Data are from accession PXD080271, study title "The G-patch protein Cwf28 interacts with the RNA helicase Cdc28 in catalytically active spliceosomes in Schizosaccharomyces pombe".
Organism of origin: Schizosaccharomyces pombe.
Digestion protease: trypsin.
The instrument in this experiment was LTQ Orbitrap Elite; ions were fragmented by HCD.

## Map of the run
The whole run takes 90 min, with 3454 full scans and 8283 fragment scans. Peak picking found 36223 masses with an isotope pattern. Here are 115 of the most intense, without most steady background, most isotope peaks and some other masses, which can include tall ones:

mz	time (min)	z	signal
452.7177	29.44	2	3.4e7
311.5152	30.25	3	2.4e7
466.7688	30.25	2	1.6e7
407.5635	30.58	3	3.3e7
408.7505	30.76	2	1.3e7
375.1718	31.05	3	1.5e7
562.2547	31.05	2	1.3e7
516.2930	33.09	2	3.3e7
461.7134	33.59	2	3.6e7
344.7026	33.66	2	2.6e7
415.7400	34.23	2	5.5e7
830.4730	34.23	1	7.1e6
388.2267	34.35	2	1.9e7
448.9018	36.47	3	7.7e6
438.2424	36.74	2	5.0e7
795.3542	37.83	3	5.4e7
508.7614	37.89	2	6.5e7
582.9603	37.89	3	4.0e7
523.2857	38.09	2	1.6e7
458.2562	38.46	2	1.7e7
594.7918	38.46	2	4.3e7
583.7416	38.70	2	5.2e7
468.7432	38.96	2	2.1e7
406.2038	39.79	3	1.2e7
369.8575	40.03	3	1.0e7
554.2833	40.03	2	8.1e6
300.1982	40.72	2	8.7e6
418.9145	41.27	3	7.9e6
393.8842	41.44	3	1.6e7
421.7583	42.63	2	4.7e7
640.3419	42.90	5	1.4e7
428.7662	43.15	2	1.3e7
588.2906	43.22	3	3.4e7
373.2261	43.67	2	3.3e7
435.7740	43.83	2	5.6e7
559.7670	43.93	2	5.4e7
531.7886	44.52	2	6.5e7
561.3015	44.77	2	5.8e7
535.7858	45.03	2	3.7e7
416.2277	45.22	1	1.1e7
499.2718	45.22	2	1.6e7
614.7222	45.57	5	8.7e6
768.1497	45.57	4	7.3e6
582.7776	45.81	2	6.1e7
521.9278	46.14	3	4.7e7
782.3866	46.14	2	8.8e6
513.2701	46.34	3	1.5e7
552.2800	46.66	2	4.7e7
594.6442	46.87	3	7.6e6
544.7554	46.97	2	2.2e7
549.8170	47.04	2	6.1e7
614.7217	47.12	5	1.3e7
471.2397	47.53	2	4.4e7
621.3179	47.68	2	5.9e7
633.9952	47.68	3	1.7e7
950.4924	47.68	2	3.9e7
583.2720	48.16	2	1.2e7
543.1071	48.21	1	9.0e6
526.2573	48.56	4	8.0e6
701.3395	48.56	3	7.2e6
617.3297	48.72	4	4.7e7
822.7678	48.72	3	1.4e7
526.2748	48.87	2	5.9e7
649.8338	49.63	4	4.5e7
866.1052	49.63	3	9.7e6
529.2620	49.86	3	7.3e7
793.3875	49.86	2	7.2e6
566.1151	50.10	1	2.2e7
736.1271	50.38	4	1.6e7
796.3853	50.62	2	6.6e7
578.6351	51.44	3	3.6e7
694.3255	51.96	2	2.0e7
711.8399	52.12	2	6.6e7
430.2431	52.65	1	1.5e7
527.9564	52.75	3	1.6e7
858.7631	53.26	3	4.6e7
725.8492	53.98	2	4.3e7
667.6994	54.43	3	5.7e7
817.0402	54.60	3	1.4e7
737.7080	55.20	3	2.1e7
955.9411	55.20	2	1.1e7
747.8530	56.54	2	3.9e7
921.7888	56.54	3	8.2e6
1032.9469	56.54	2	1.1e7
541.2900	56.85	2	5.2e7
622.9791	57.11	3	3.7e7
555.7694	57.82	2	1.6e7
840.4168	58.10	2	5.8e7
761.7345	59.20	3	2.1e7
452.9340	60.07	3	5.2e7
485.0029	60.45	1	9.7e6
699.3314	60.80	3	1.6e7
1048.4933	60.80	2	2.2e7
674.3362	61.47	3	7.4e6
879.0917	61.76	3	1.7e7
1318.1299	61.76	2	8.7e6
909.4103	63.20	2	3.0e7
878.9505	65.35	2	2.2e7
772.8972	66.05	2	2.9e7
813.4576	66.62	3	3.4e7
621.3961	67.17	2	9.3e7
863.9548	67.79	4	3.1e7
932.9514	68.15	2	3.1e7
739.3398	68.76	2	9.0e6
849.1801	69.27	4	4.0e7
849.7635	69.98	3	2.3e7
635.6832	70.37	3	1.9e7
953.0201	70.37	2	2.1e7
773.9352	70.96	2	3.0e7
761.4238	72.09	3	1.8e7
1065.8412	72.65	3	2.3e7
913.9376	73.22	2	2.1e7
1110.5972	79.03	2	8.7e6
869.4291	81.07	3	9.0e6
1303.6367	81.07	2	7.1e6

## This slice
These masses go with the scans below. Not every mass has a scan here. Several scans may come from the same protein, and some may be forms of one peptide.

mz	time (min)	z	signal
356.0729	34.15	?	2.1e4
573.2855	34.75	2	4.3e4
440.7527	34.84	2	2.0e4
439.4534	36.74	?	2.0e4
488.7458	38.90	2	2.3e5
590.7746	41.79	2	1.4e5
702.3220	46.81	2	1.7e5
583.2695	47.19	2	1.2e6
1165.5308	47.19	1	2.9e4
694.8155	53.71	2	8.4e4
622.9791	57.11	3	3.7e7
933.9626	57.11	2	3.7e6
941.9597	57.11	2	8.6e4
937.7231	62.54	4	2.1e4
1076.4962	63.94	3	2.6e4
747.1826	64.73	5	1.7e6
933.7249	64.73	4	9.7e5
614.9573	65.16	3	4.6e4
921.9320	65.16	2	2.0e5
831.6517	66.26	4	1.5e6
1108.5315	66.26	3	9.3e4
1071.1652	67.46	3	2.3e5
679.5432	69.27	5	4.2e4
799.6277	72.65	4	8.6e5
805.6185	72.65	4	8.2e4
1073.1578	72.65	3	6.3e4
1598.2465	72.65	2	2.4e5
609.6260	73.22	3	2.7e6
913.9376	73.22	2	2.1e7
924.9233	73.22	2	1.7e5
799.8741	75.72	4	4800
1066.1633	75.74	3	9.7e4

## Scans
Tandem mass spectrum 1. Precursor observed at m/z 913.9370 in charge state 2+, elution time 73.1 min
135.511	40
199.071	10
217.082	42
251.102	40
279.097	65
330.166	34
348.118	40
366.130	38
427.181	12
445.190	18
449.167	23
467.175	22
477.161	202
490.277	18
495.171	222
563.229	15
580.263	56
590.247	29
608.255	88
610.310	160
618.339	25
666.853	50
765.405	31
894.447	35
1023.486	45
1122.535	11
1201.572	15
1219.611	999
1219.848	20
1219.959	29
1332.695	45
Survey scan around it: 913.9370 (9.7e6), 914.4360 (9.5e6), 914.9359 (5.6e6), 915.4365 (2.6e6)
Likeliest peptide: DYSEIPVEEFGAAMLR (confidence 0.99)
Ion assignments:
internal-SE-H2O	199.071
internal-SE	217.082
a2	251.102
b2	279.097
internal-SEI	330.166
b3-H2O	348.118
b3	366.130
a4	467.175
b4-H2O	477.161
y4	490.277
b4	495.171
a5	580.263
b5-H2O	590.247
b5	608.255
y11 2+	610.310
y6	618.339
y12 2+	666.853
y7	765.405
y8	894.447
y9	1023.486
y11	1219.611
y12	1332.695

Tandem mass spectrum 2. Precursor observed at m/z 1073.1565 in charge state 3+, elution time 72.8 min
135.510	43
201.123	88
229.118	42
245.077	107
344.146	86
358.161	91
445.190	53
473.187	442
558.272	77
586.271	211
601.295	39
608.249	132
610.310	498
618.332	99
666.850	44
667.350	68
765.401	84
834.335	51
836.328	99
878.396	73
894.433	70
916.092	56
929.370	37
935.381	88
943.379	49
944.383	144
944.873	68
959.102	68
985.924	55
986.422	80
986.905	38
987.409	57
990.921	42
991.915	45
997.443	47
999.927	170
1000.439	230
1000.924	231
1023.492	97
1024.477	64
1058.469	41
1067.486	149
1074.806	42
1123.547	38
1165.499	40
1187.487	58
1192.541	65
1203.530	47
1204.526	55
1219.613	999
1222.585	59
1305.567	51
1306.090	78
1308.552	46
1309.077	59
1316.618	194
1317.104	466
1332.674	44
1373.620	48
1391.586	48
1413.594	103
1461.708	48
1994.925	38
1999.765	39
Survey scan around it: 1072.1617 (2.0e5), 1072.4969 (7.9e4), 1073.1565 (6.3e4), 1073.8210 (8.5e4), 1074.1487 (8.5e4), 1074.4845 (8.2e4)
Likeliest peptide: DIDELPEPSNMKDYSEIPVEEFGAAMLR with a sodium ion in place of a proton (+21.982 Da) (unlocalised) (confidence 0.40); else another sequence or form (confidence 0.60)
Ion assignments:
a2	201.123
b2	229.118
internal-DE	245.077
b3	344.146
internal-IDE	358.161
a4	445.190
b4	473.187
a5	558.272
b5	586.271
y11-H2O 2+	601.295
y11 2+	610.310
y6	618.332
y12 2+	666.850
y12 2+ isotope	667.350
y7	765.401
b7	834.335
y8	894.433
b16 2+	943.379
b17-H2O 2+	990.921
b17 2+	999.927
b9-H2O	1000.439
y9	1023.492
p-NH3 3+	1067.486
y11	1219.613
y23 2+	1316.618
y12	1332.674
b12-H2O	1373.620
b12	1391.586

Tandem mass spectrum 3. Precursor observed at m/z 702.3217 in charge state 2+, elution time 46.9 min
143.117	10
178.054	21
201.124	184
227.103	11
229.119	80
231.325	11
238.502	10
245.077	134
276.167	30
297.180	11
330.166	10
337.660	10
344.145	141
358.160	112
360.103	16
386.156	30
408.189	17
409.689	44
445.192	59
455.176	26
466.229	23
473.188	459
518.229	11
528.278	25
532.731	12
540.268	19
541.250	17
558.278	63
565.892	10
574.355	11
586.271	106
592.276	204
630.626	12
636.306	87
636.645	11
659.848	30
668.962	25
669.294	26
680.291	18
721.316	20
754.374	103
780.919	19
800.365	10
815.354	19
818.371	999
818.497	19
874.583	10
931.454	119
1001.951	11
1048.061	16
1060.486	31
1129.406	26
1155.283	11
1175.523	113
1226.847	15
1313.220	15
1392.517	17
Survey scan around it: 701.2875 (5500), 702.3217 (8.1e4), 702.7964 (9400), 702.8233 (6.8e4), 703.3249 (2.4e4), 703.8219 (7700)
Likeliest peptide: DIDELPEPSNM[+15.9949]K (confidence 0.99)
Ion assignments:
a2	201.124
internal-PE	227.103
b2	229.119
internal-DE	245.077
b3	344.145
internal-IDE	358.160
y3	408.189
y7 2+	409.689
a4	445.192
b4-H2O	455.176
y8 2+	466.229
b4	473.188
y5-CH4SO	528.278
a5	558.278
b5	586.271
y5	592.276
y6	721.316
y7-CH4SO	754.374
y7-H2O	800.365
y7	818.371
y8	931.454
y9	1060.486
y10	1175.523

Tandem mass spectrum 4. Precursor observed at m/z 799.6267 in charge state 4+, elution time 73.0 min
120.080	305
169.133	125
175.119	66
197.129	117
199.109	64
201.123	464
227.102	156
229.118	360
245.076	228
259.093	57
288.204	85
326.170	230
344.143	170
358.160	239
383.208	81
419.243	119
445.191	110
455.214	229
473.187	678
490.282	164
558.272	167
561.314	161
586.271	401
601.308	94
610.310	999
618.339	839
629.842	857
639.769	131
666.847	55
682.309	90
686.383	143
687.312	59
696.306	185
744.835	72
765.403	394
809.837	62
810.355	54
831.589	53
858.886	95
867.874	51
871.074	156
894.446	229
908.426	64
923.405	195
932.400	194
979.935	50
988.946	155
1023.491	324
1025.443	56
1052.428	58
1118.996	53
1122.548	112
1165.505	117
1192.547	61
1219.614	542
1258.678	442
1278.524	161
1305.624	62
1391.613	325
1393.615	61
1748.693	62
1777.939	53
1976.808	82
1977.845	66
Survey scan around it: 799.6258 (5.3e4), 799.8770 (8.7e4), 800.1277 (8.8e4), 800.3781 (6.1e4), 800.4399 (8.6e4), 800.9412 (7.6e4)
Relative to scan 1, the neutral mass is about 1368.62 Da heavier. Shared peaks include that scan's y4, y6, y7, y8, y9, y11, y11 2+ and y12 2+.
Likeliest peptide: DIDELPEPSNMKDYSEIPVEEFGAAMLR (confidence 0.99)
Ion assignments:
immonium F	120.080
internal-PV-CO	169.133
y1	175.119
internal-PV	197.129
internal-PE-CO	199.109
a2	201.123
internal-PE	227.102
b2	229.118
internal-DE	245.076
internal-EE	259.093
y2	288.204
internal-PVE	326.170
b3	344.143
internal-IDE	358.160
y7 2+	383.208
y3	419.243
a4	445.191
internal-DELP	455.214
b4	473.187
y4	490.282
a5	558.272
y5	561.314
b5	586.271
y6-NH3	601.308
y11 2+	610.310
y6	618.339
y12 2+	666.847
y7	765.403
b15-H2O 2+	858.886
b15 2+	867.874
y8	894.446
y24 3+	908.426
b16-H2O 2+	923.405
b16 2+	932.400
b17-H2O 2+	979.935
b17 2+	988.946
y9	1023.491
y10	1122.548
y21 2+	1192.547
y11	1219.614
y23 2+	1305.624

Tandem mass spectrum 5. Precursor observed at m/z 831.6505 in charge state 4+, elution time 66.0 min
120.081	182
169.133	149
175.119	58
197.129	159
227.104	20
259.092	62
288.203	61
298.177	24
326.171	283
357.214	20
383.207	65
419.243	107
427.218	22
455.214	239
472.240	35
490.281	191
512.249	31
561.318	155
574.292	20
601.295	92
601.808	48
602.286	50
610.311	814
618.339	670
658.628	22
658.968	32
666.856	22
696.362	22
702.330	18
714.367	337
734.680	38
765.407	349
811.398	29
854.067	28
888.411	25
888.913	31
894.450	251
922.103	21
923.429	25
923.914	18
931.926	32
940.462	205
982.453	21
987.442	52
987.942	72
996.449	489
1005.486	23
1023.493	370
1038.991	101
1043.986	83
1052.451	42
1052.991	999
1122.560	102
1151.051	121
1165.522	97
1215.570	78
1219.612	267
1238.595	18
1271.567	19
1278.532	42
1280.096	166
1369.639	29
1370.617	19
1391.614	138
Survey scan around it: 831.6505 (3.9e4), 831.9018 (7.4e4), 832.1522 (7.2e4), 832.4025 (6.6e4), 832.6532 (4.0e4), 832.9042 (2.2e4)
Relative to scan 4, the neutral mass is about 128.10 Da heavier. The peaks in common include scan 4's y7, y7 2+, y8, y9, y10, y11, y11 2+ and y12 2+. Shifted by that mass, divided by the ion's charge: that scan's b2 to 357.214 (b3 here), b3 to 472.240 (b4 here), b5 to 714.367 (b6 here), b15 2+ to 931.926 (b16 2+ here), b16 2+ to 996.449 (b17 2+ here).
Likeliest peptide: KDIDELPEPSNMKDYSEIPVEEFGAAMLR (confidence 0.99)
Ion assignments:
immonium F	120.081
internal-PV-CO	169.133
y1	175.119
internal-PV	197.129
b2-NH3	227.104
internal-EE	259.092
y2	288.203
internal-PVE	326.171
b3	357.214
y7 2+	383.207
y3	419.243
internal-SEIP	427.218
b4-NH3	455.214
b4	472.240
y4	490.281
y9 2+	512.249
y5	561.318
internal-PVEEF	602.286
y11 2+	610.311
y6	618.339
y12 2+	666.856
b6-H2O	696.362
b18 3+	702.330
b6	714.367
b19 3+	734.680
y7	765.407
b15 2+	888.411
b15 2+ isotope	888.913
y8	894.450
b8-NH3	923.429
b16 2+	931.926
b8	940.462
b17-H2O 2+	987.442
b17-NH3 2+	987.942
b17 2+	996.449
y9-H2O	1005.486
y9	1023.493
b18-H2O 2+	1043.986
b18 2+	1052.991
y10	1122.560
b20 2+	1151.051
b21 2+	1215.570
y11	1219.612
b11	1238.595
b22 2+	1280.096
b12	1369.639

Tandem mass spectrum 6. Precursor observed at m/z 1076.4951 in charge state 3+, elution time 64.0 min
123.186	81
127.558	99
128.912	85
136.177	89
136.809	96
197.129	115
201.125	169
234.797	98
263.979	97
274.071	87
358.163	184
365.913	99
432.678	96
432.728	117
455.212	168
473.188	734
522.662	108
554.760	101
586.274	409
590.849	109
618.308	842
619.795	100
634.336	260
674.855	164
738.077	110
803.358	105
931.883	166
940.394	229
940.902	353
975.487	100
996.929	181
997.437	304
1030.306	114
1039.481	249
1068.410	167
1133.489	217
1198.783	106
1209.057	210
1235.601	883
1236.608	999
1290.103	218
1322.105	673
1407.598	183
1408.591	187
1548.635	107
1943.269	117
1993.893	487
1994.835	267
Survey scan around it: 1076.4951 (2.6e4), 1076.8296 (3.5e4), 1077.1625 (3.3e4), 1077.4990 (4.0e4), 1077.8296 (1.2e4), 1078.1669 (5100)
Likeliest peptide: DIDELPEPSNM[+15.9949]KDYSEIPVEEFGAAM[+15.9949]LR (confidence 0.60); else another sequence or form (confidence 0.40)
Ion assignments:
a2	201.125
internal-IDE	358.163
internal-DELP	455.212
b4	473.188
b5	586.274
y11 2+	618.308
y6	634.336
y12 2+	674.855
b16-NH3 2+	931.883
b16 2+	940.394
b16 2+ isotope	940.902
y9-CH4SO	975.487
b17 2+	996.929
b17 2+ isotope	997.437
y9	1039.481
y11	1235.601
y11 isotope	1236.608

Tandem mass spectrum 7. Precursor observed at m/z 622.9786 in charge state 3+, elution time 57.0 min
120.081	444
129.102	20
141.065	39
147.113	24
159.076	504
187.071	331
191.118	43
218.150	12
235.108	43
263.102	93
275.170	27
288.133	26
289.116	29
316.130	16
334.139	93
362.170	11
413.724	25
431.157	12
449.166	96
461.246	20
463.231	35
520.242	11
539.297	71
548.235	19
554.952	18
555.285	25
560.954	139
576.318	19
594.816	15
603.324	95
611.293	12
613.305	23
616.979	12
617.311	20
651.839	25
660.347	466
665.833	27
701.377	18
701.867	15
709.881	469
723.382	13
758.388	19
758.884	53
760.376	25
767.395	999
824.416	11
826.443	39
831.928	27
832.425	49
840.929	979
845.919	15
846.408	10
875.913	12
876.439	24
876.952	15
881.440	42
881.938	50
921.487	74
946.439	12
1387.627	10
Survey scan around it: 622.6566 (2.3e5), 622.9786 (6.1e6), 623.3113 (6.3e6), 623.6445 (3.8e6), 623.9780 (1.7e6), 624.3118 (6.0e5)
Likeliest peptide: DAFDVNQRPTFLGMGAK (confidence 0.99)
Ion assignments:
immonium F	120.081
y1-H2O	129.102
y1	147.113
a2	159.076
b2	187.071
y2	218.150
internal-FD-CO	235.108
internal-FD	263.102
y3	275.170
b3-H2O	316.130
b3	334.139
internal-FDV	362.170
b4-H2O	431.157
b4	449.166
y9 2+	461.246
y5	463.231
a5	520.242
y10 2+	539.297
b5	548.235
y15 3+	560.954
y6	576.318
y11-NH3 2+	594.816
y11 2+	603.324
p-H2O 3+	616.979
p-H2O 3+ isotope	617.311
y12-NH3 2+	651.839
y12 2+	660.347
y13 2+	709.881
y7	723.382
y14-H2O 2+	758.388
y14-NH3 2+	758.884
y14 2+	767.395
y15-H2O 2+	831.928
y15-H2O 2+ isotope	832.425
y15 2+	840.929
y16 2+	876.439
y9	921.487
b8	946.439

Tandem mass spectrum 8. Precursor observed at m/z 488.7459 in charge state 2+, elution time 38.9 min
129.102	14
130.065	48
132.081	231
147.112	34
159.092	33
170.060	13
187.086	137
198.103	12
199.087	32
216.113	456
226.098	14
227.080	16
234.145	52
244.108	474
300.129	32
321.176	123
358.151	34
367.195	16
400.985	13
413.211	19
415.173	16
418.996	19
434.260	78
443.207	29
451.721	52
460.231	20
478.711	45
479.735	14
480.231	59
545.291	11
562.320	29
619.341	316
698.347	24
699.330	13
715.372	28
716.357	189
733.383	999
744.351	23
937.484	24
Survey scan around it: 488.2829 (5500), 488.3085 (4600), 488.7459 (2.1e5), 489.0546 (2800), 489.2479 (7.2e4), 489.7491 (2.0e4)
Likeliest peptide: GWNGQLSSK (confidence 0.99)
Ion assignments:
y1-H2O	129.102
y1	147.112
immonium W	159.092
a2	216.113
b2-H2O	226.098
y2	234.145
b2	244.108
internal-NGQ	300.129
y3	321.176
b3	358.151
y7 2+	367.195
internal-NGQL	413.211
b4	415.173
y4	434.260
y8-NH3 2+	451.721
y8 2+	460.231
p-H2O 2+	479.735
p-NH3 2+	480.231
y5-NH3	545.291
y5	562.320
y6	619.341
y7-H2O	715.372
y7-NH3	716.357
y7	733.383

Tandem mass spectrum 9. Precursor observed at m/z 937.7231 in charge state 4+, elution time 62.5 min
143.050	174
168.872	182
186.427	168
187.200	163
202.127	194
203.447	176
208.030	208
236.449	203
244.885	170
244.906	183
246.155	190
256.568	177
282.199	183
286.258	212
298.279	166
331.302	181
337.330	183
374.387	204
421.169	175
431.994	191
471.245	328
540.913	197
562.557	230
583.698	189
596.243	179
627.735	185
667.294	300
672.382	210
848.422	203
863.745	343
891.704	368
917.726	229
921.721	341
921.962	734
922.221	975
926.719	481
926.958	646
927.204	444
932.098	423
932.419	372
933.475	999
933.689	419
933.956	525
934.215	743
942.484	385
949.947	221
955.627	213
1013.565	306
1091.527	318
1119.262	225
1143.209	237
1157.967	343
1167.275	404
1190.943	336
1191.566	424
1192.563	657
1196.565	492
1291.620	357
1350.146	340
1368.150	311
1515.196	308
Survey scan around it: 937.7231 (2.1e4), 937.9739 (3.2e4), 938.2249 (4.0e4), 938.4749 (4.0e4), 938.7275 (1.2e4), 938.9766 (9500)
Likeliest peptide: DAFDVNQRPTFLGM[+15.9949]GAKPVDSELTELDIWKNPK (confidence 0.60); else another sequence or form (confidence 0.40)
Ion assignments:
y5	672.382
p-CH4SO 4+	921.721
p-NH3 4+	933.475
y16 2+	942.484
y8	1013.565
b22 2+	1196.565
b11	1291.620
b25 2+	1368.150

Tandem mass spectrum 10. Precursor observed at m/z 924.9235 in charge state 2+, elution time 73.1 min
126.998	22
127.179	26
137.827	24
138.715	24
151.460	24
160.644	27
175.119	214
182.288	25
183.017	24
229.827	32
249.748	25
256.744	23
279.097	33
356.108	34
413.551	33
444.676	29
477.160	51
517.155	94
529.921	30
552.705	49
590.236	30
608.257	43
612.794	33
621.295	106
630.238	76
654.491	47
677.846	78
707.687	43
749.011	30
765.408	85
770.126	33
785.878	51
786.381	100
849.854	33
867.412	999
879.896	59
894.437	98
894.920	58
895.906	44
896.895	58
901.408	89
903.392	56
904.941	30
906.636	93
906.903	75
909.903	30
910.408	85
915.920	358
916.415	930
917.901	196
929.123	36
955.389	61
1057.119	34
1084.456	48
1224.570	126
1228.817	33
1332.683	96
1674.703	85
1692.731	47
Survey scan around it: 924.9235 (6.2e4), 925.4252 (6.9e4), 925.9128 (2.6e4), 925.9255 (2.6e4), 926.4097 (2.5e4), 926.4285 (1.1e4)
Likeliest peptide: unidentified

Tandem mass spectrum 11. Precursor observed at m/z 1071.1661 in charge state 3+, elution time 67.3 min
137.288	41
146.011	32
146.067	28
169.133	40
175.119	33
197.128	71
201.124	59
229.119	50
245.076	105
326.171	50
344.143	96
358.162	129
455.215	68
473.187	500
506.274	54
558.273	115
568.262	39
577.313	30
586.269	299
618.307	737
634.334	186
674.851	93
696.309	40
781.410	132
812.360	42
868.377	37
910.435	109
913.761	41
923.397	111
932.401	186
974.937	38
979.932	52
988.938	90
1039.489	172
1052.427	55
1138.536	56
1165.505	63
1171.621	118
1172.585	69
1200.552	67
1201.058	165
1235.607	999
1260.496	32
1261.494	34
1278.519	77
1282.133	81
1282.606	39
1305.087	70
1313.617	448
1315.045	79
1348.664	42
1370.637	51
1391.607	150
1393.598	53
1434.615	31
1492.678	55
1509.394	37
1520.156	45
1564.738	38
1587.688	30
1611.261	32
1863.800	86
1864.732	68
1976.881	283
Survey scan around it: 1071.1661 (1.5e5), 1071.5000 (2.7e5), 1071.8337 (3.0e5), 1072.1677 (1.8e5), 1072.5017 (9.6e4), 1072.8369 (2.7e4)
Relative to scan 4, the neutral mass is about 16.00 Da heavier. Recurring here: scan 4's b2, b3, b4, b5, b16 2+, b17 2+ and y1. Moved by the same mass: that scan's y4 to 506.274, y5 to 577.313, y6 to 634.334, y7 to 781.410, y8 to 910.435.
Likeliest peptide: DIDELPEPSNMKDYSEIPVEEFGAAM[+15.9949]LR (confidence 0.99)
Ion assignments:
internal-PV-CO	169.133
y1	175.119
internal-PV	197.128
a2	201.124
b2	229.119
internal-DE	245.076
internal-PVE	326.171
b3	344.143
internal-IDE	358.162
internal-DELP	455.215
b4	473.187
y4	506.274
a5	558.273
b5-H2O	568.262
y5	577.313
b5	586.269
y11 2+	618.307
y6	634.334
y12 2+	674.851
y7	781.410
b7	812.360
y8	910.435
b16-H2O 2+	923.397
b16 2+	932.401
b17-H2O 2+	979.932
b17 2+	988.938
y9	1039.489
y10	1138.536
y21 2+	1200.552
y21 2+ isotope	1201.058
y11	1235.607
y23-NH3 2+	1305.087
y23 2+	1313.617
y14	1564.738
b16	1863.800
b17	1976.881

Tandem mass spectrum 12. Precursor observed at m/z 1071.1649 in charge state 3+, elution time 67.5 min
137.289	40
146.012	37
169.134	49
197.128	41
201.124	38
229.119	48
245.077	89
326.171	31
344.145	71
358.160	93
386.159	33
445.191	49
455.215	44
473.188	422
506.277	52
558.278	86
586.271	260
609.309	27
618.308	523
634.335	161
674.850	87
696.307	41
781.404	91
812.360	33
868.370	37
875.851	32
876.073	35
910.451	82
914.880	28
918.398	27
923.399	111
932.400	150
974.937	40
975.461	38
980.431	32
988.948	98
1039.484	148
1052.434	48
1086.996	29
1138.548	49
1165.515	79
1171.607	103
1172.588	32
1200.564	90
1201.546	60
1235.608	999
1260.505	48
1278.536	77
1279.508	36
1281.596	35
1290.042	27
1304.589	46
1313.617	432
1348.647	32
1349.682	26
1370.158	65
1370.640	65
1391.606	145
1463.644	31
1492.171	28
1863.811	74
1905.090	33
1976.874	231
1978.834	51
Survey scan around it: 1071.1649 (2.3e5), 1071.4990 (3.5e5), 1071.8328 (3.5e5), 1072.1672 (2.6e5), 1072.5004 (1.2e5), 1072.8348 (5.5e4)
The same precursor as scan 11 and at about the same time. Recurring here: that scan's y8, y9, y10, y11, y11 2+, y12 2+, y21 2+ and y23 2+.
Likeliest peptide: DIDELPEPSNMKDYSEIPVEEFGAAM[+15.9949]LR (confidence 0.90)
Ion assignments:
internal-PV-CO	169.134
internal-PV	197.128
a2	201.124
b2	229.119
internal-DE	245.077
internal-PVE	326.171
b3	344.145
internal-IDE	358.160
a4	445.191
internal-DELP	455.215
b4	473.188
y4	506.277
a5	558.278
b5	586.271
y11-H2O 2+	609.309
y11 2+	618.308
y6	634.335
y12 2+	674.850
y7	781.404
b7	812.360
y8	910.451
b16-H2O 2+	923.399
b16 2+	932.400
b17-NH3 2+	980.431
b17 2+	988.948
y9	1039.484
b19 2+	1086.996
y10	1138.548
y11-CH4SO	1171.607
y21 2+	1200.564
y11	1235.608
y23-H2O 2+	1304.589
y23 2+	1313.617
y24 2+	1370.158
y26 2+	1492.171
b16	1863.811
b17	1976.874

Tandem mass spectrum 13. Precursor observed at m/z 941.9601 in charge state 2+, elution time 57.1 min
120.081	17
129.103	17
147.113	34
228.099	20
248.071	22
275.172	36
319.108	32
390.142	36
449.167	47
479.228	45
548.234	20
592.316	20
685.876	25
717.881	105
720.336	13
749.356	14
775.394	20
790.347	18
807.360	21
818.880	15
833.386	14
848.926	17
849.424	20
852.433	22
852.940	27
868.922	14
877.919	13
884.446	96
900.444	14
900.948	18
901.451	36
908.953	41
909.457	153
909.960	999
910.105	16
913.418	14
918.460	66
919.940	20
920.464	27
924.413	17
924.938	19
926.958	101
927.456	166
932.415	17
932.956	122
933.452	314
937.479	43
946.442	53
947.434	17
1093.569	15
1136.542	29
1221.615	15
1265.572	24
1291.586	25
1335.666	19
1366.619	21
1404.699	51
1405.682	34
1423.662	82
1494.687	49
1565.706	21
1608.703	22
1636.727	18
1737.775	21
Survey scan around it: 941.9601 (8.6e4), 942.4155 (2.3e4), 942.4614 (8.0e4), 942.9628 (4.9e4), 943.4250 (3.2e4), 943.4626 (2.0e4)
Relative to scan 7, this peptide measures about 15.99 Da heavier. Shared peaks include scan 7's b4, b5, b8, y1 and y3. Shifted by that mass, divided by the ion's charge: scan 7's y5 to 479.228, y6 to 592.316, y9 to 937.479, y13 2+ to 717.881, y14 2+ to 775.394.
Likeliest peptide: DAFDVNQRPTFLGM[+15.9949]GAK (confidence 0.99)
Ion assignments:
immonium F	120.081
y1-H2O	129.103
y1	147.113
y3	275.172
b4	449.167
y5	479.228
b5	548.234
y6	592.316
y13-CH4SO 2+	685.876
y13 2+	717.881
y14 2+	775.394
b7	790.347
b15 2+	833.386
y15 2+	848.926
y15 2+ isotope	849.424
b16 2+	868.922
y16 2+	884.446
p-CH4SO 2+	909.960
y9-NH3	920.464
p-H2O 2+	932.956
p-NH3 2+	933.452
y9	937.479
b8	946.442
y10	1093.569
b11	1291.586
y12	1335.666
b12	1404.699

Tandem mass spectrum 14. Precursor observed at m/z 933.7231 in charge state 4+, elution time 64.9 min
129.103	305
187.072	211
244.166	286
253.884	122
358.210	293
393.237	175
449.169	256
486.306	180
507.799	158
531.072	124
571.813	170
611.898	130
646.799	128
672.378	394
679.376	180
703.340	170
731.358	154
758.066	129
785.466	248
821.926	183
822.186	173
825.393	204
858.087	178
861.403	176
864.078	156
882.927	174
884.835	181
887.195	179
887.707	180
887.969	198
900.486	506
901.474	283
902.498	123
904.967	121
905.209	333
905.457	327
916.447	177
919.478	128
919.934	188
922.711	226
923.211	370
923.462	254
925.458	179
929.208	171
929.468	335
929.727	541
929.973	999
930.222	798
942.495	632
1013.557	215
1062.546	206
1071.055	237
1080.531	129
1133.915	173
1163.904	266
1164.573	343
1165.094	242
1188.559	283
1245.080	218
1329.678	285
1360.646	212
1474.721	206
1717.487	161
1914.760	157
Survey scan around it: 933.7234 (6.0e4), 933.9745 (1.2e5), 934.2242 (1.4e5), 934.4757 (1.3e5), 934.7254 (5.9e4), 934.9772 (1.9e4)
Likeliest peptide: DAFDVNQRPTFLGMGAKPVDSELTELDIWKNPK (confidence 0.90)
Ion assignments:
y1-H2O	129.103
b2	187.072
y2	244.166
y3	358.210
y6 2+	393.237
b4	449.169
y4	486.306
y9 2+	571.813
y5	672.378
b13 2+	731.358
y6	785.466
b15 2+	825.393
b24 3+	864.078
y7	900.486
y32 4+	904.967
b17-NH3 2+	916.447
p-H2O 4+	929.208
y25 3+	929.468
y16 2+	942.495
b20 2+	1080.531
b22 2+	1188.559

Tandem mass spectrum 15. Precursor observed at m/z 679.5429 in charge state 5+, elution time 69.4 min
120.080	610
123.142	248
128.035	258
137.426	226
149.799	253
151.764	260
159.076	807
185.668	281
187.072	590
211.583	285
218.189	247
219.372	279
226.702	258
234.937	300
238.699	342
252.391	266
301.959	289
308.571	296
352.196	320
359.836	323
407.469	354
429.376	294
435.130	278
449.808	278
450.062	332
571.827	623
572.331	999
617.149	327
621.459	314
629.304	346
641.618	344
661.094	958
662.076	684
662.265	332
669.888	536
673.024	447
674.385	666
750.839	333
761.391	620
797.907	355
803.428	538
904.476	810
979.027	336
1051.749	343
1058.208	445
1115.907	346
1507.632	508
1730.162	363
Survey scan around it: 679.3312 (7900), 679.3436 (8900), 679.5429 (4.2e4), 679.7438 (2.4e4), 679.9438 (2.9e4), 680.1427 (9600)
Likeliest peptide: DAFDVNQRPTFLGMGAKPVDSELTELDIWK at M+1 (confidence 0.60); else another sequence or form (confidence 0.40)
Ion assignments:
immonium F	120.080
a2	159.076
b2	187.072
y5	674.385
y6	803.428
y7	904.476

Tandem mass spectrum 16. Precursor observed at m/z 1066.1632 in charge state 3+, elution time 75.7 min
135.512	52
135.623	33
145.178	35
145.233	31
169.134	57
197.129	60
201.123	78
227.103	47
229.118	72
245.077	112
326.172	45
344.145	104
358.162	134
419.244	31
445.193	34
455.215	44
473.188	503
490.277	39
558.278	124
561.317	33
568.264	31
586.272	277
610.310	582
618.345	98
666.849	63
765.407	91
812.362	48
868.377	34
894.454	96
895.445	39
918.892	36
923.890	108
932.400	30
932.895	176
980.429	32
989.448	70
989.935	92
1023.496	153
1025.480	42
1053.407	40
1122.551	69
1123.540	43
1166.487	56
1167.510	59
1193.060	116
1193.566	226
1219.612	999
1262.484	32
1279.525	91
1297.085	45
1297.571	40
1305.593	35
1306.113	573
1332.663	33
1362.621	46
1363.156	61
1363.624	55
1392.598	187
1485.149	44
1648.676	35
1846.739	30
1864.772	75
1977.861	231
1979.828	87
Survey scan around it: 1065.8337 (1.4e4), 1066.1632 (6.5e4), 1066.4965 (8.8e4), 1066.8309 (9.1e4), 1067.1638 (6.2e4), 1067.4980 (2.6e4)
Relative to scan 4, the neutral mass is about 0.99 Da heavier. The peaks in common include scan 4's y6, y7, y8, y9, y10, y11, y11 2+ and y12 2+. Shifted by that mass, divided by the ion's charge: that scan's b15 2+ to 868.377, b16 2+ to 932.895, b17 2+ to 989.448, y21 2+ to 1193.060, y23 2+ to 1306.113.
Likeliest peptide: DIDELPEPSN[+0.9840]MKDYSEIPVEEFGAAMLR (confidence 0.85); else another sequence or form (confidence 0.15)
Ion assignments:
internal-PV-CO	169.134
internal-PV	197.129
a2	201.123
internal-PE	227.103
b2	229.118
internal-DE	245.077
internal-PVE	326.172
b3	344.145
internal-IDE	358.162
y3	419.244
a4	445.193
internal-DELP	455.215
b4	473.188
y4	490.277
a5	558.278
y5	561.317
b5-H2O	568.264
b5	586.272
y11 2+	610.310
y6	618.345
y12 2+	666.849
y7	765.407
b7	812.362
b15 2+	868.377
y8	894.454
b16-H2O 2+	923.890
b16 2+	932.895
b17-H2O 2+	980.429
b17 2+	989.448
y9	1023.496
y10	1122.551
y21 2+	1193.060
y21 2+ isotope	1193.566
y11	1219.612
y23-H2O 2+	1297.085
y23-NH3 2+	1297.571
y23 2+	1306.113
b14	1648.676
b16-H2O	1846.739
b16	1864.772
b17	1977.861

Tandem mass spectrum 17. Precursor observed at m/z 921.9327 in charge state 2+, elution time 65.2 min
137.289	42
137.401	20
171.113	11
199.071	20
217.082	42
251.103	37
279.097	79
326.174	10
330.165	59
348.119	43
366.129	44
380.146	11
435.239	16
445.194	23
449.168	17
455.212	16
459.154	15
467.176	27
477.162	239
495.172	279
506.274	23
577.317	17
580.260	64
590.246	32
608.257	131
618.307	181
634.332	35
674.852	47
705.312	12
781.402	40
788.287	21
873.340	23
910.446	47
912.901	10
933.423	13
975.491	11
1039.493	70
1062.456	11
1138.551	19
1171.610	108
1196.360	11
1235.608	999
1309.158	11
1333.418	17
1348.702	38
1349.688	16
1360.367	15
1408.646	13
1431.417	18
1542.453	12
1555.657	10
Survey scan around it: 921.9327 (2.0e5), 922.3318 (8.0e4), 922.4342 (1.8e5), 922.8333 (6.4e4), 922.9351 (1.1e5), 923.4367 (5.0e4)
Against scan 1, the neutral mass is about 15.99 Da heavier. Recurring here: that scan's b2, b3, b4 and b5. Shifted by that mass: scan 1's y4 to 506.274, y6 to 634.332, y7 to 781.402, y8 to 910.446, y9 to 1039.493.
Likeliest peptide: DYSEIPVEEFGAAM[+15.9949]LR (confidence 0.99)
Ion assignments:
internal-SE-H2O	199.071
internal-SE	217.082
a2	251.103
b2	279.097
internal-PVE	326.174
internal-SEI	330.165
b3-H2O	348.119
b3	366.129
internal-YSE	380.146
y3	435.239
internal-PVEE	455.212
a4	467.176
b4-H2O	477.162
b4	495.172
y4	506.274
y5	577.317
a5	580.260
b5-H2O	590.246
b5	608.257
y11 2+	618.307
y6	634.332
y12 2+	674.852
b6	705.312
y7	781.402
y8	910.446
b8	933.423
y9-CH4SO	975.491
y9	1039.493
b9	1062.456
y10	1138.551
y11-CH4SO	1171.610
y11	1235.608
y12	1348.702
b13	1408.646
b14	1555.657

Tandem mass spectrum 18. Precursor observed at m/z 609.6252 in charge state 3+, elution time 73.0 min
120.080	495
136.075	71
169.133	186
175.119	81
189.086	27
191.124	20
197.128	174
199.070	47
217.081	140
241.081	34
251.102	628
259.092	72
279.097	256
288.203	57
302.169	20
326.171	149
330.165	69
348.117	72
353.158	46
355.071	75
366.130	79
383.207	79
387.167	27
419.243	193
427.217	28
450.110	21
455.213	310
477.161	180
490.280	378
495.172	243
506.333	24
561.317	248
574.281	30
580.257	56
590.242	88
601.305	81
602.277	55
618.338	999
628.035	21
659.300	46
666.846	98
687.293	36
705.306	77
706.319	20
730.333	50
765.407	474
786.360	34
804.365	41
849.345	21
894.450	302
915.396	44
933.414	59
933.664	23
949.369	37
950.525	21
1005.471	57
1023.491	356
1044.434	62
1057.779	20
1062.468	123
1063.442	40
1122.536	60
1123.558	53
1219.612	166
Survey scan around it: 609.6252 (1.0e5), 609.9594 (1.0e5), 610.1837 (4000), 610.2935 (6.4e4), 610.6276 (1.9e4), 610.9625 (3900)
The same neutral mass as scan 1, in a different charge state and at about the same time. The peaks in common include that scan's b4, y4, y6, y7, y8, y9, y11 and y12 2+.
Likeliest peptide: DYSEIPVEEFGAAMLR (confidence 0.99)
Ion assignments:
immonium F	120.080
immonium Y	136.075
internal-PV-CO	169.133
y1	175.119
internal-SE-CO	189.086
internal-PV	197.128
internal-SE-H2O	199.070
internal-SE	217.081
internal-EE-H2O	241.081
a2	251.102
internal-EE	259.092
b2	279.097
y2	288.203
internal-PVE	326.171
internal-SEI	330.165
b3-H2O	348.117
b3	366.130
y7 2+	383.207
y3	419.243
internal-SEIP	427.217
internal-PVEE	455.213
b4-H2O	477.161
y4	490.280
b4	495.172
y5	561.317
b5-H2O	590.242
internal-PVEEF	602.277
y6	618.338
internal-PVEEFG	659.300
y12 2+	666.846
b6-H2O	687.293
b6	705.306
y7	765.407
b7-H2O	786.360
y8	894.450
b8	933.414
y9	1023.491
b9	1062.468
y11	1219.612

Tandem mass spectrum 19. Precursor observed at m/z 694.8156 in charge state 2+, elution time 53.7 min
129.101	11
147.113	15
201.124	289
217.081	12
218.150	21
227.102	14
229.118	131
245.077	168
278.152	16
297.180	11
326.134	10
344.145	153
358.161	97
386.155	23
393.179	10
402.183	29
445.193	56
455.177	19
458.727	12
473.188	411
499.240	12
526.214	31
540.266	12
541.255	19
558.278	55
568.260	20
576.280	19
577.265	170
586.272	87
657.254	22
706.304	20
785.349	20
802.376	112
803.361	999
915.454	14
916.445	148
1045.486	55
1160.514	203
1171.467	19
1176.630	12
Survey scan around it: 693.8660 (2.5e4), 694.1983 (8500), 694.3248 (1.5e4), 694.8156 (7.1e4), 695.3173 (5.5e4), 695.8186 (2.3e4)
Compared with scan 16, this peptide measures about 1807.85 Da lighter. Recurring here: that scan's b2, b3, b4 and b5. Moved by the same mass, divided by the ion's charge: that scan's y23 2+ to 402.183 (y7 2+ here).
Likeliest peptide: DIDELPEPSN[+0.9840]MK (confidence 0.98)
Ion assignments:
y1-H2O	129.101
y1	147.113
a2	201.124
internal-DE-CO	217.081
internal-PE	227.102
b2	229.118
internal-DE	245.077
y2	278.152
b3-H2O	326.134
b3	344.145
internal-IDE	358.161
y3	393.179
y7 2+	402.183
a4	445.193
b4-H2O	455.177
y8 2+	458.727
b4	473.188
internal-PEPSN[+0.9840]	526.214
a5	558.278
b5-H2O	568.260
y5	577.265
b5	586.272
internal-PEPSN[+0.9840]M	657.254
y6	706.304
y7-H2O	785.349
y7	803.361
y8	916.445
y9	1045.486
y10	1160.514

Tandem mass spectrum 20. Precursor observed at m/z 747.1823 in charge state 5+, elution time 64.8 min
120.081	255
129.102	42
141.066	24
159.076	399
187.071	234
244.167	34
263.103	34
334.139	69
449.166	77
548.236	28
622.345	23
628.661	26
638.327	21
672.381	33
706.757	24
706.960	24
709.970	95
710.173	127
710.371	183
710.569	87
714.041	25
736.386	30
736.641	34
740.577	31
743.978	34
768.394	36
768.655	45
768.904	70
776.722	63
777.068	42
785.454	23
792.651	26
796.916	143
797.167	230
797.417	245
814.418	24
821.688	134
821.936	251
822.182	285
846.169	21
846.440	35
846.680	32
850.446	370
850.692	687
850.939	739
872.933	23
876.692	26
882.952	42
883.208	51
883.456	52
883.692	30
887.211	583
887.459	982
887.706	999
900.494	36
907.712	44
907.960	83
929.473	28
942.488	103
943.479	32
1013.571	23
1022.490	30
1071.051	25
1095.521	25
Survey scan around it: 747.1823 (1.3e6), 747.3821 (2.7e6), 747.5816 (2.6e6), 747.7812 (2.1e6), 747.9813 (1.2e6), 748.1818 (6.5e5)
The same neutral mass as scan 14, at another charge and at about the same time. Shared peaks include scan 14's b2, b4, y2, y5, y6, y7, y16 2+ and y25 3+.
Likeliest peptide: DAFDVNQRPTFLGMGAKPVDSELTELDIWKNPK (confidence 0.90)
Ion assignments:
immonium F	120.081
y1-H2O	129.102
a2	159.076
b2	187.071
y2	244.167
b3	334.139
b4	449.166
b5	548.236
y10 2+	622.345
y16 3+	628.661
y5	672.381
y31 5+	709.970
y31 5+ isotope	710.173
y31 5+ 2nd isotope	710.371
y31 5+ 3rd isotope	710.569
y19 3+	714.041
y21 3+	776.722
y6	785.454
y22 3+	814.418
y7-NH3	883.456
y7	900.494
y25 3+	929.473
y16 2+	942.488
y8	1013.571

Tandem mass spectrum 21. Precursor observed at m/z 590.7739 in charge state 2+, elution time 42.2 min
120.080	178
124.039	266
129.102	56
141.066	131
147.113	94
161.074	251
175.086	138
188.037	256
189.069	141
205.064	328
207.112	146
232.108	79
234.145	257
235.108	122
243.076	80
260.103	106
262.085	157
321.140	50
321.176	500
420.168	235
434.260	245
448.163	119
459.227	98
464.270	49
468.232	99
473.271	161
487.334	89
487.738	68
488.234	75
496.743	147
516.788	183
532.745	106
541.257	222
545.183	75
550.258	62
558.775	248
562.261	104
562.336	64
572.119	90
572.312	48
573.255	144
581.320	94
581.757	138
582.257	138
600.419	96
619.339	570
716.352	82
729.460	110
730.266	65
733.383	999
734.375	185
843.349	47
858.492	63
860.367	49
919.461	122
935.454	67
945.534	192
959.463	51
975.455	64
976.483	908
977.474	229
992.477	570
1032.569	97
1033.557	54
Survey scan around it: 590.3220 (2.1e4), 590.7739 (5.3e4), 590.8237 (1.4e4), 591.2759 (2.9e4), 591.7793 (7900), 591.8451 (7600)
Relative to scan 8, this peptide measures about 204.06 Da heavier. Recurring here: scan 8's y1, y2, y3, y4, y6 and y7. Moved by the same mass, divided by the ion's charge: scan 8's b2 to 448.163 (b4 here), y8 2+ to 562.261 (y10 2+ here).
Likeliest peptide: GM[+15.9949]GWNGQLSSK (confidence 0.99)
Ion assignments:
y1-H2O	129.102
b2-CH4SO	141.066
y1	147.113
b2	205.064
y2	234.145
b3	262.085
y3	321.176
a4	420.168
y4	434.260
b4	448.163
b5-NH3	545.183
p-CH4SO 2+	558.775
y10 2+	562.261
p-NH3 2+	582.257
y6	619.339
y7-NH3	716.352
b7-NH3	730.266
y7	733.383
b8-NH3	843.349
b8	860.367
y8	919.461
y9-NH3	959.463
y9	976.483

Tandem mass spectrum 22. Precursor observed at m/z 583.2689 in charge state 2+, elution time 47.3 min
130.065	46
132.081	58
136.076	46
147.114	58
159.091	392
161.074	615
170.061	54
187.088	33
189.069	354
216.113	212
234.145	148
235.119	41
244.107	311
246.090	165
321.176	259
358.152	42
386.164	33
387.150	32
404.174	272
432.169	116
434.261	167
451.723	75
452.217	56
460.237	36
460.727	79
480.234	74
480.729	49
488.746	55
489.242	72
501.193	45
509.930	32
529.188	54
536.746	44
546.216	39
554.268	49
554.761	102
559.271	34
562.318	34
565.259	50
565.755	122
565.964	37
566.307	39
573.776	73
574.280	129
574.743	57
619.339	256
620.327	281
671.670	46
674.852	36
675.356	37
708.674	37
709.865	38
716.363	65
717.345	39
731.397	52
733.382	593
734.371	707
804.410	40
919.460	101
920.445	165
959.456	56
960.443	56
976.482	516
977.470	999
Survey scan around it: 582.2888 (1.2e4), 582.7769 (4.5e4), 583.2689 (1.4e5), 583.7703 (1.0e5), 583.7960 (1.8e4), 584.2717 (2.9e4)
Against scan 21, this peptide measures about 15.01 Da lighter. Recurring here: scan 21's y1, y2, y3, y4 and y6. Shifted by that mass, divided by the ion's charge: that scan's y10 2+ to 554.761.
Likeliest peptide: GMGWN[+0.9840]GQLSSK (confidence 0.85); else GMGWNGQ[+0.9840]LSSK (confidence 0.10)
Positional isomers that this scan does not fully resolve.
Ion assignments, assuming the first:
y1	147.114
immonium W	159.091
a2	161.074
b2	189.069
internal-GW-CO	216.113
y2	234.145
internal-GW	244.107
b3	246.090
y3	321.176
a4	404.174
b4	432.169
y4	434.261
y8-H2O 2+	451.723
y8-NH3 2+	452.217
y8 2+	460.727
y9-H2O 2+	480.234
y9-NH3 2+	480.729
y9 2+	489.242
b5-H2O	529.188
y10 2+	554.761
y5	562.318
y6	619.339
y7-H2O	716.363
y7-NH3	717.345
y7	734.371
y8	920.445
y9-H2O	959.456
y9-NH3	960.443
y9	977.470

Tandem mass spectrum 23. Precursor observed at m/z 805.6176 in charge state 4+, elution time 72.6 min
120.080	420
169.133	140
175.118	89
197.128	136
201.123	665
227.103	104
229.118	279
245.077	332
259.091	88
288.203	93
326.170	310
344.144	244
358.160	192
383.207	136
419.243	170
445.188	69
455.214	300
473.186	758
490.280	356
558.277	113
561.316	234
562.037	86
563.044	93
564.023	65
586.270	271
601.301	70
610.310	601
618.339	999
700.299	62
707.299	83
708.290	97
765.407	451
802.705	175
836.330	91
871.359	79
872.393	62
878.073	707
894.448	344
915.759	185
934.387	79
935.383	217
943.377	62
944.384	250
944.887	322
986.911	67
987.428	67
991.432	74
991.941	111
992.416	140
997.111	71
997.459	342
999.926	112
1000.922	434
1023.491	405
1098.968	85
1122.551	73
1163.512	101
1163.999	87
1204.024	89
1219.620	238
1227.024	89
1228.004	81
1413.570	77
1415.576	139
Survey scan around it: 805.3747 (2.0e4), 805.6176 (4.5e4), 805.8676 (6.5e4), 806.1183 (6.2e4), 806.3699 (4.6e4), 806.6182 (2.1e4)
Compared with scan 4, this peptide measures about 23.96 Da heavier. Recurring here: scan 4's y6, y7, y7 2+, y8, y9, y10, y11 and y11 2+. Moved by the same mass, divided by the ion's charge: scan 4's b16 2+ to 944.384, b17 2+ to 1000.922.
Likeliest peptide: DIDELPEPSNMKDYSEIPVEEFGAAMLR + an aluminium ion in place of three protons (+23.958 Da) (site open) (confidence 0.90)
Ion assignments:
immonium F	120.080
internal-PV-CO	169.133
y1	175.118
internal-PV	197.128
a2	201.123
internal-PE	227.103
b2	229.118
internal-DE	245.077
internal-EE	259.091
y2	288.203
internal-PVE	326.170
b3	344.144
internal-IDE	358.160
y7 2+	383.207
y3	419.243
internal-DELP	455.214
b4	473.186
y4	490.280
a5	558.277
y5	561.316
b5	586.270
y11 2+	610.310
y6	618.339
y7	765.407
y8	894.448
b16 2+	944.384
b16 2+ isotope	944.887
b17-NH3 2+	992.416
b17 2+	1000.922
y9	1023.491
y10	1122.551
b20 2+	1163.512
y11	1219.620

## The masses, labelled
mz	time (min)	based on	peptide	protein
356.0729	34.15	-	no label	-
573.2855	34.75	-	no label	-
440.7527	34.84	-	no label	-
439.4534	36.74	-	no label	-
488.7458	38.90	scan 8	GWNGQLSSK	cwf28
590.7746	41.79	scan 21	GM[+15.9949]GWNGQLSSK	cwf28
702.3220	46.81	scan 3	DIDELPEPSNM[+15.9949]K	cwf28
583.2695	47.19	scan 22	GMGWN[+0.9840]GQLSSK (site uncertain)	cwf28
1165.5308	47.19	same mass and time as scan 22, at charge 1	GMGWN[+0.9840]GQLSSK (site uncertain)	cwf28
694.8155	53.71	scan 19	DIDELPEPSN[+0.9840]MK	cwf28
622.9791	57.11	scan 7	DAFDVNQRPTFLGMGAK	cwf28
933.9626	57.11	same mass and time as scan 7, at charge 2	DAFDVNQRPTFLGMGAK	cwf28
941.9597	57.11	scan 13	DAFDVNQRPTFLGM[+15.9949]GAK	cwf28
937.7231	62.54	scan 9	DAFDVNQRPTFLGM[+15.9949]GAKPVDSELTELDIWKNPK (uncertain)	cwf28, if the peptide is right
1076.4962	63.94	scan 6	DIDELPEPSNM[+15.9949]KDYSEIPVEEFGAAM[+15.9949]LR (uncertain)	cwf28, if the peptide is right
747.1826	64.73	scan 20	DAFDVNQRPTFLGMGAKPVDSELTELDIWKNPK	cwf28
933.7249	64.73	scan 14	DAFDVNQRPTFLGMGAKPVDSELTELDIWKNPK	cwf28
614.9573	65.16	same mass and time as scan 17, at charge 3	DYSEIPVEEFGAAM[+15.9949]LR	cwf28
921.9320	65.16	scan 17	DYSEIPVEEFGAAM[+15.9949]LR	cwf28
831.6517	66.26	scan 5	KDIDELPEPSNMKDYSEIPVEEFGAAMLR	cwf28
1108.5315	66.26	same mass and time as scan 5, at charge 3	KDIDELPEPSNMKDYSEIPVEEFGAAMLR	cwf28
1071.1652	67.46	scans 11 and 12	DIDELPEPSNMKDYSEIPVEEFGAAM[+15.9949]LR	cwf28
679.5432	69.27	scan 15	DAFDVNQRPTFLGMGAKPVDSELTELDIWK at M+1 (uncertain)	cwf28, if the peptide is right
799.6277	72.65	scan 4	DIDELPEPSNMKDYSEIPVEEFGAAMLR	cwf28
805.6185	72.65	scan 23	DIDELPEPSNMKDYSEIPVEEFGAAMLR plus an aluminium ion in place of three protons (+23.958 Da), site not determined	cwf28
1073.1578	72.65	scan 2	DIDELPEPSNMKDYSEIPVEEFGAAMLR and a sodium ion in place of a proton (+21.982 Da), position not fixed by the fragments (only a guess)	cwf28, if the peptide is right
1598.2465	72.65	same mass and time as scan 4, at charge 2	DIDELPEPSNMKDYSEIPVEEFGAAMLR	cwf28
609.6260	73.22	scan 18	DYSEIPVEEFGAAMLR	cwf28
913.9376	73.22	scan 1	DYSEIPVEEFGAAMLR	cwf28
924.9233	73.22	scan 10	no label	-
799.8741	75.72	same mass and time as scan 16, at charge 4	DIDELPEPSN[+0.9840]MKDYSEIPVEEFGAAMLR	cwf28
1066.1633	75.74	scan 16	DIDELPEPSN[+0.9840]MKDYSEIPVEEFGAAMLR	cwf28

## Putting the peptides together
- Scans 1, 3, 4, 5, 7, 8, 11, 12, 13, 14, 16, 17, 18, 19, 20, 21, 22 and 23: 8 peptides of Pre-mRNA-splicing factor cwf28 (cwf28, O43031). These scans cover residues 174-246 of its 381 residues. Scans 2, 6, 9 and 15 may belong here too.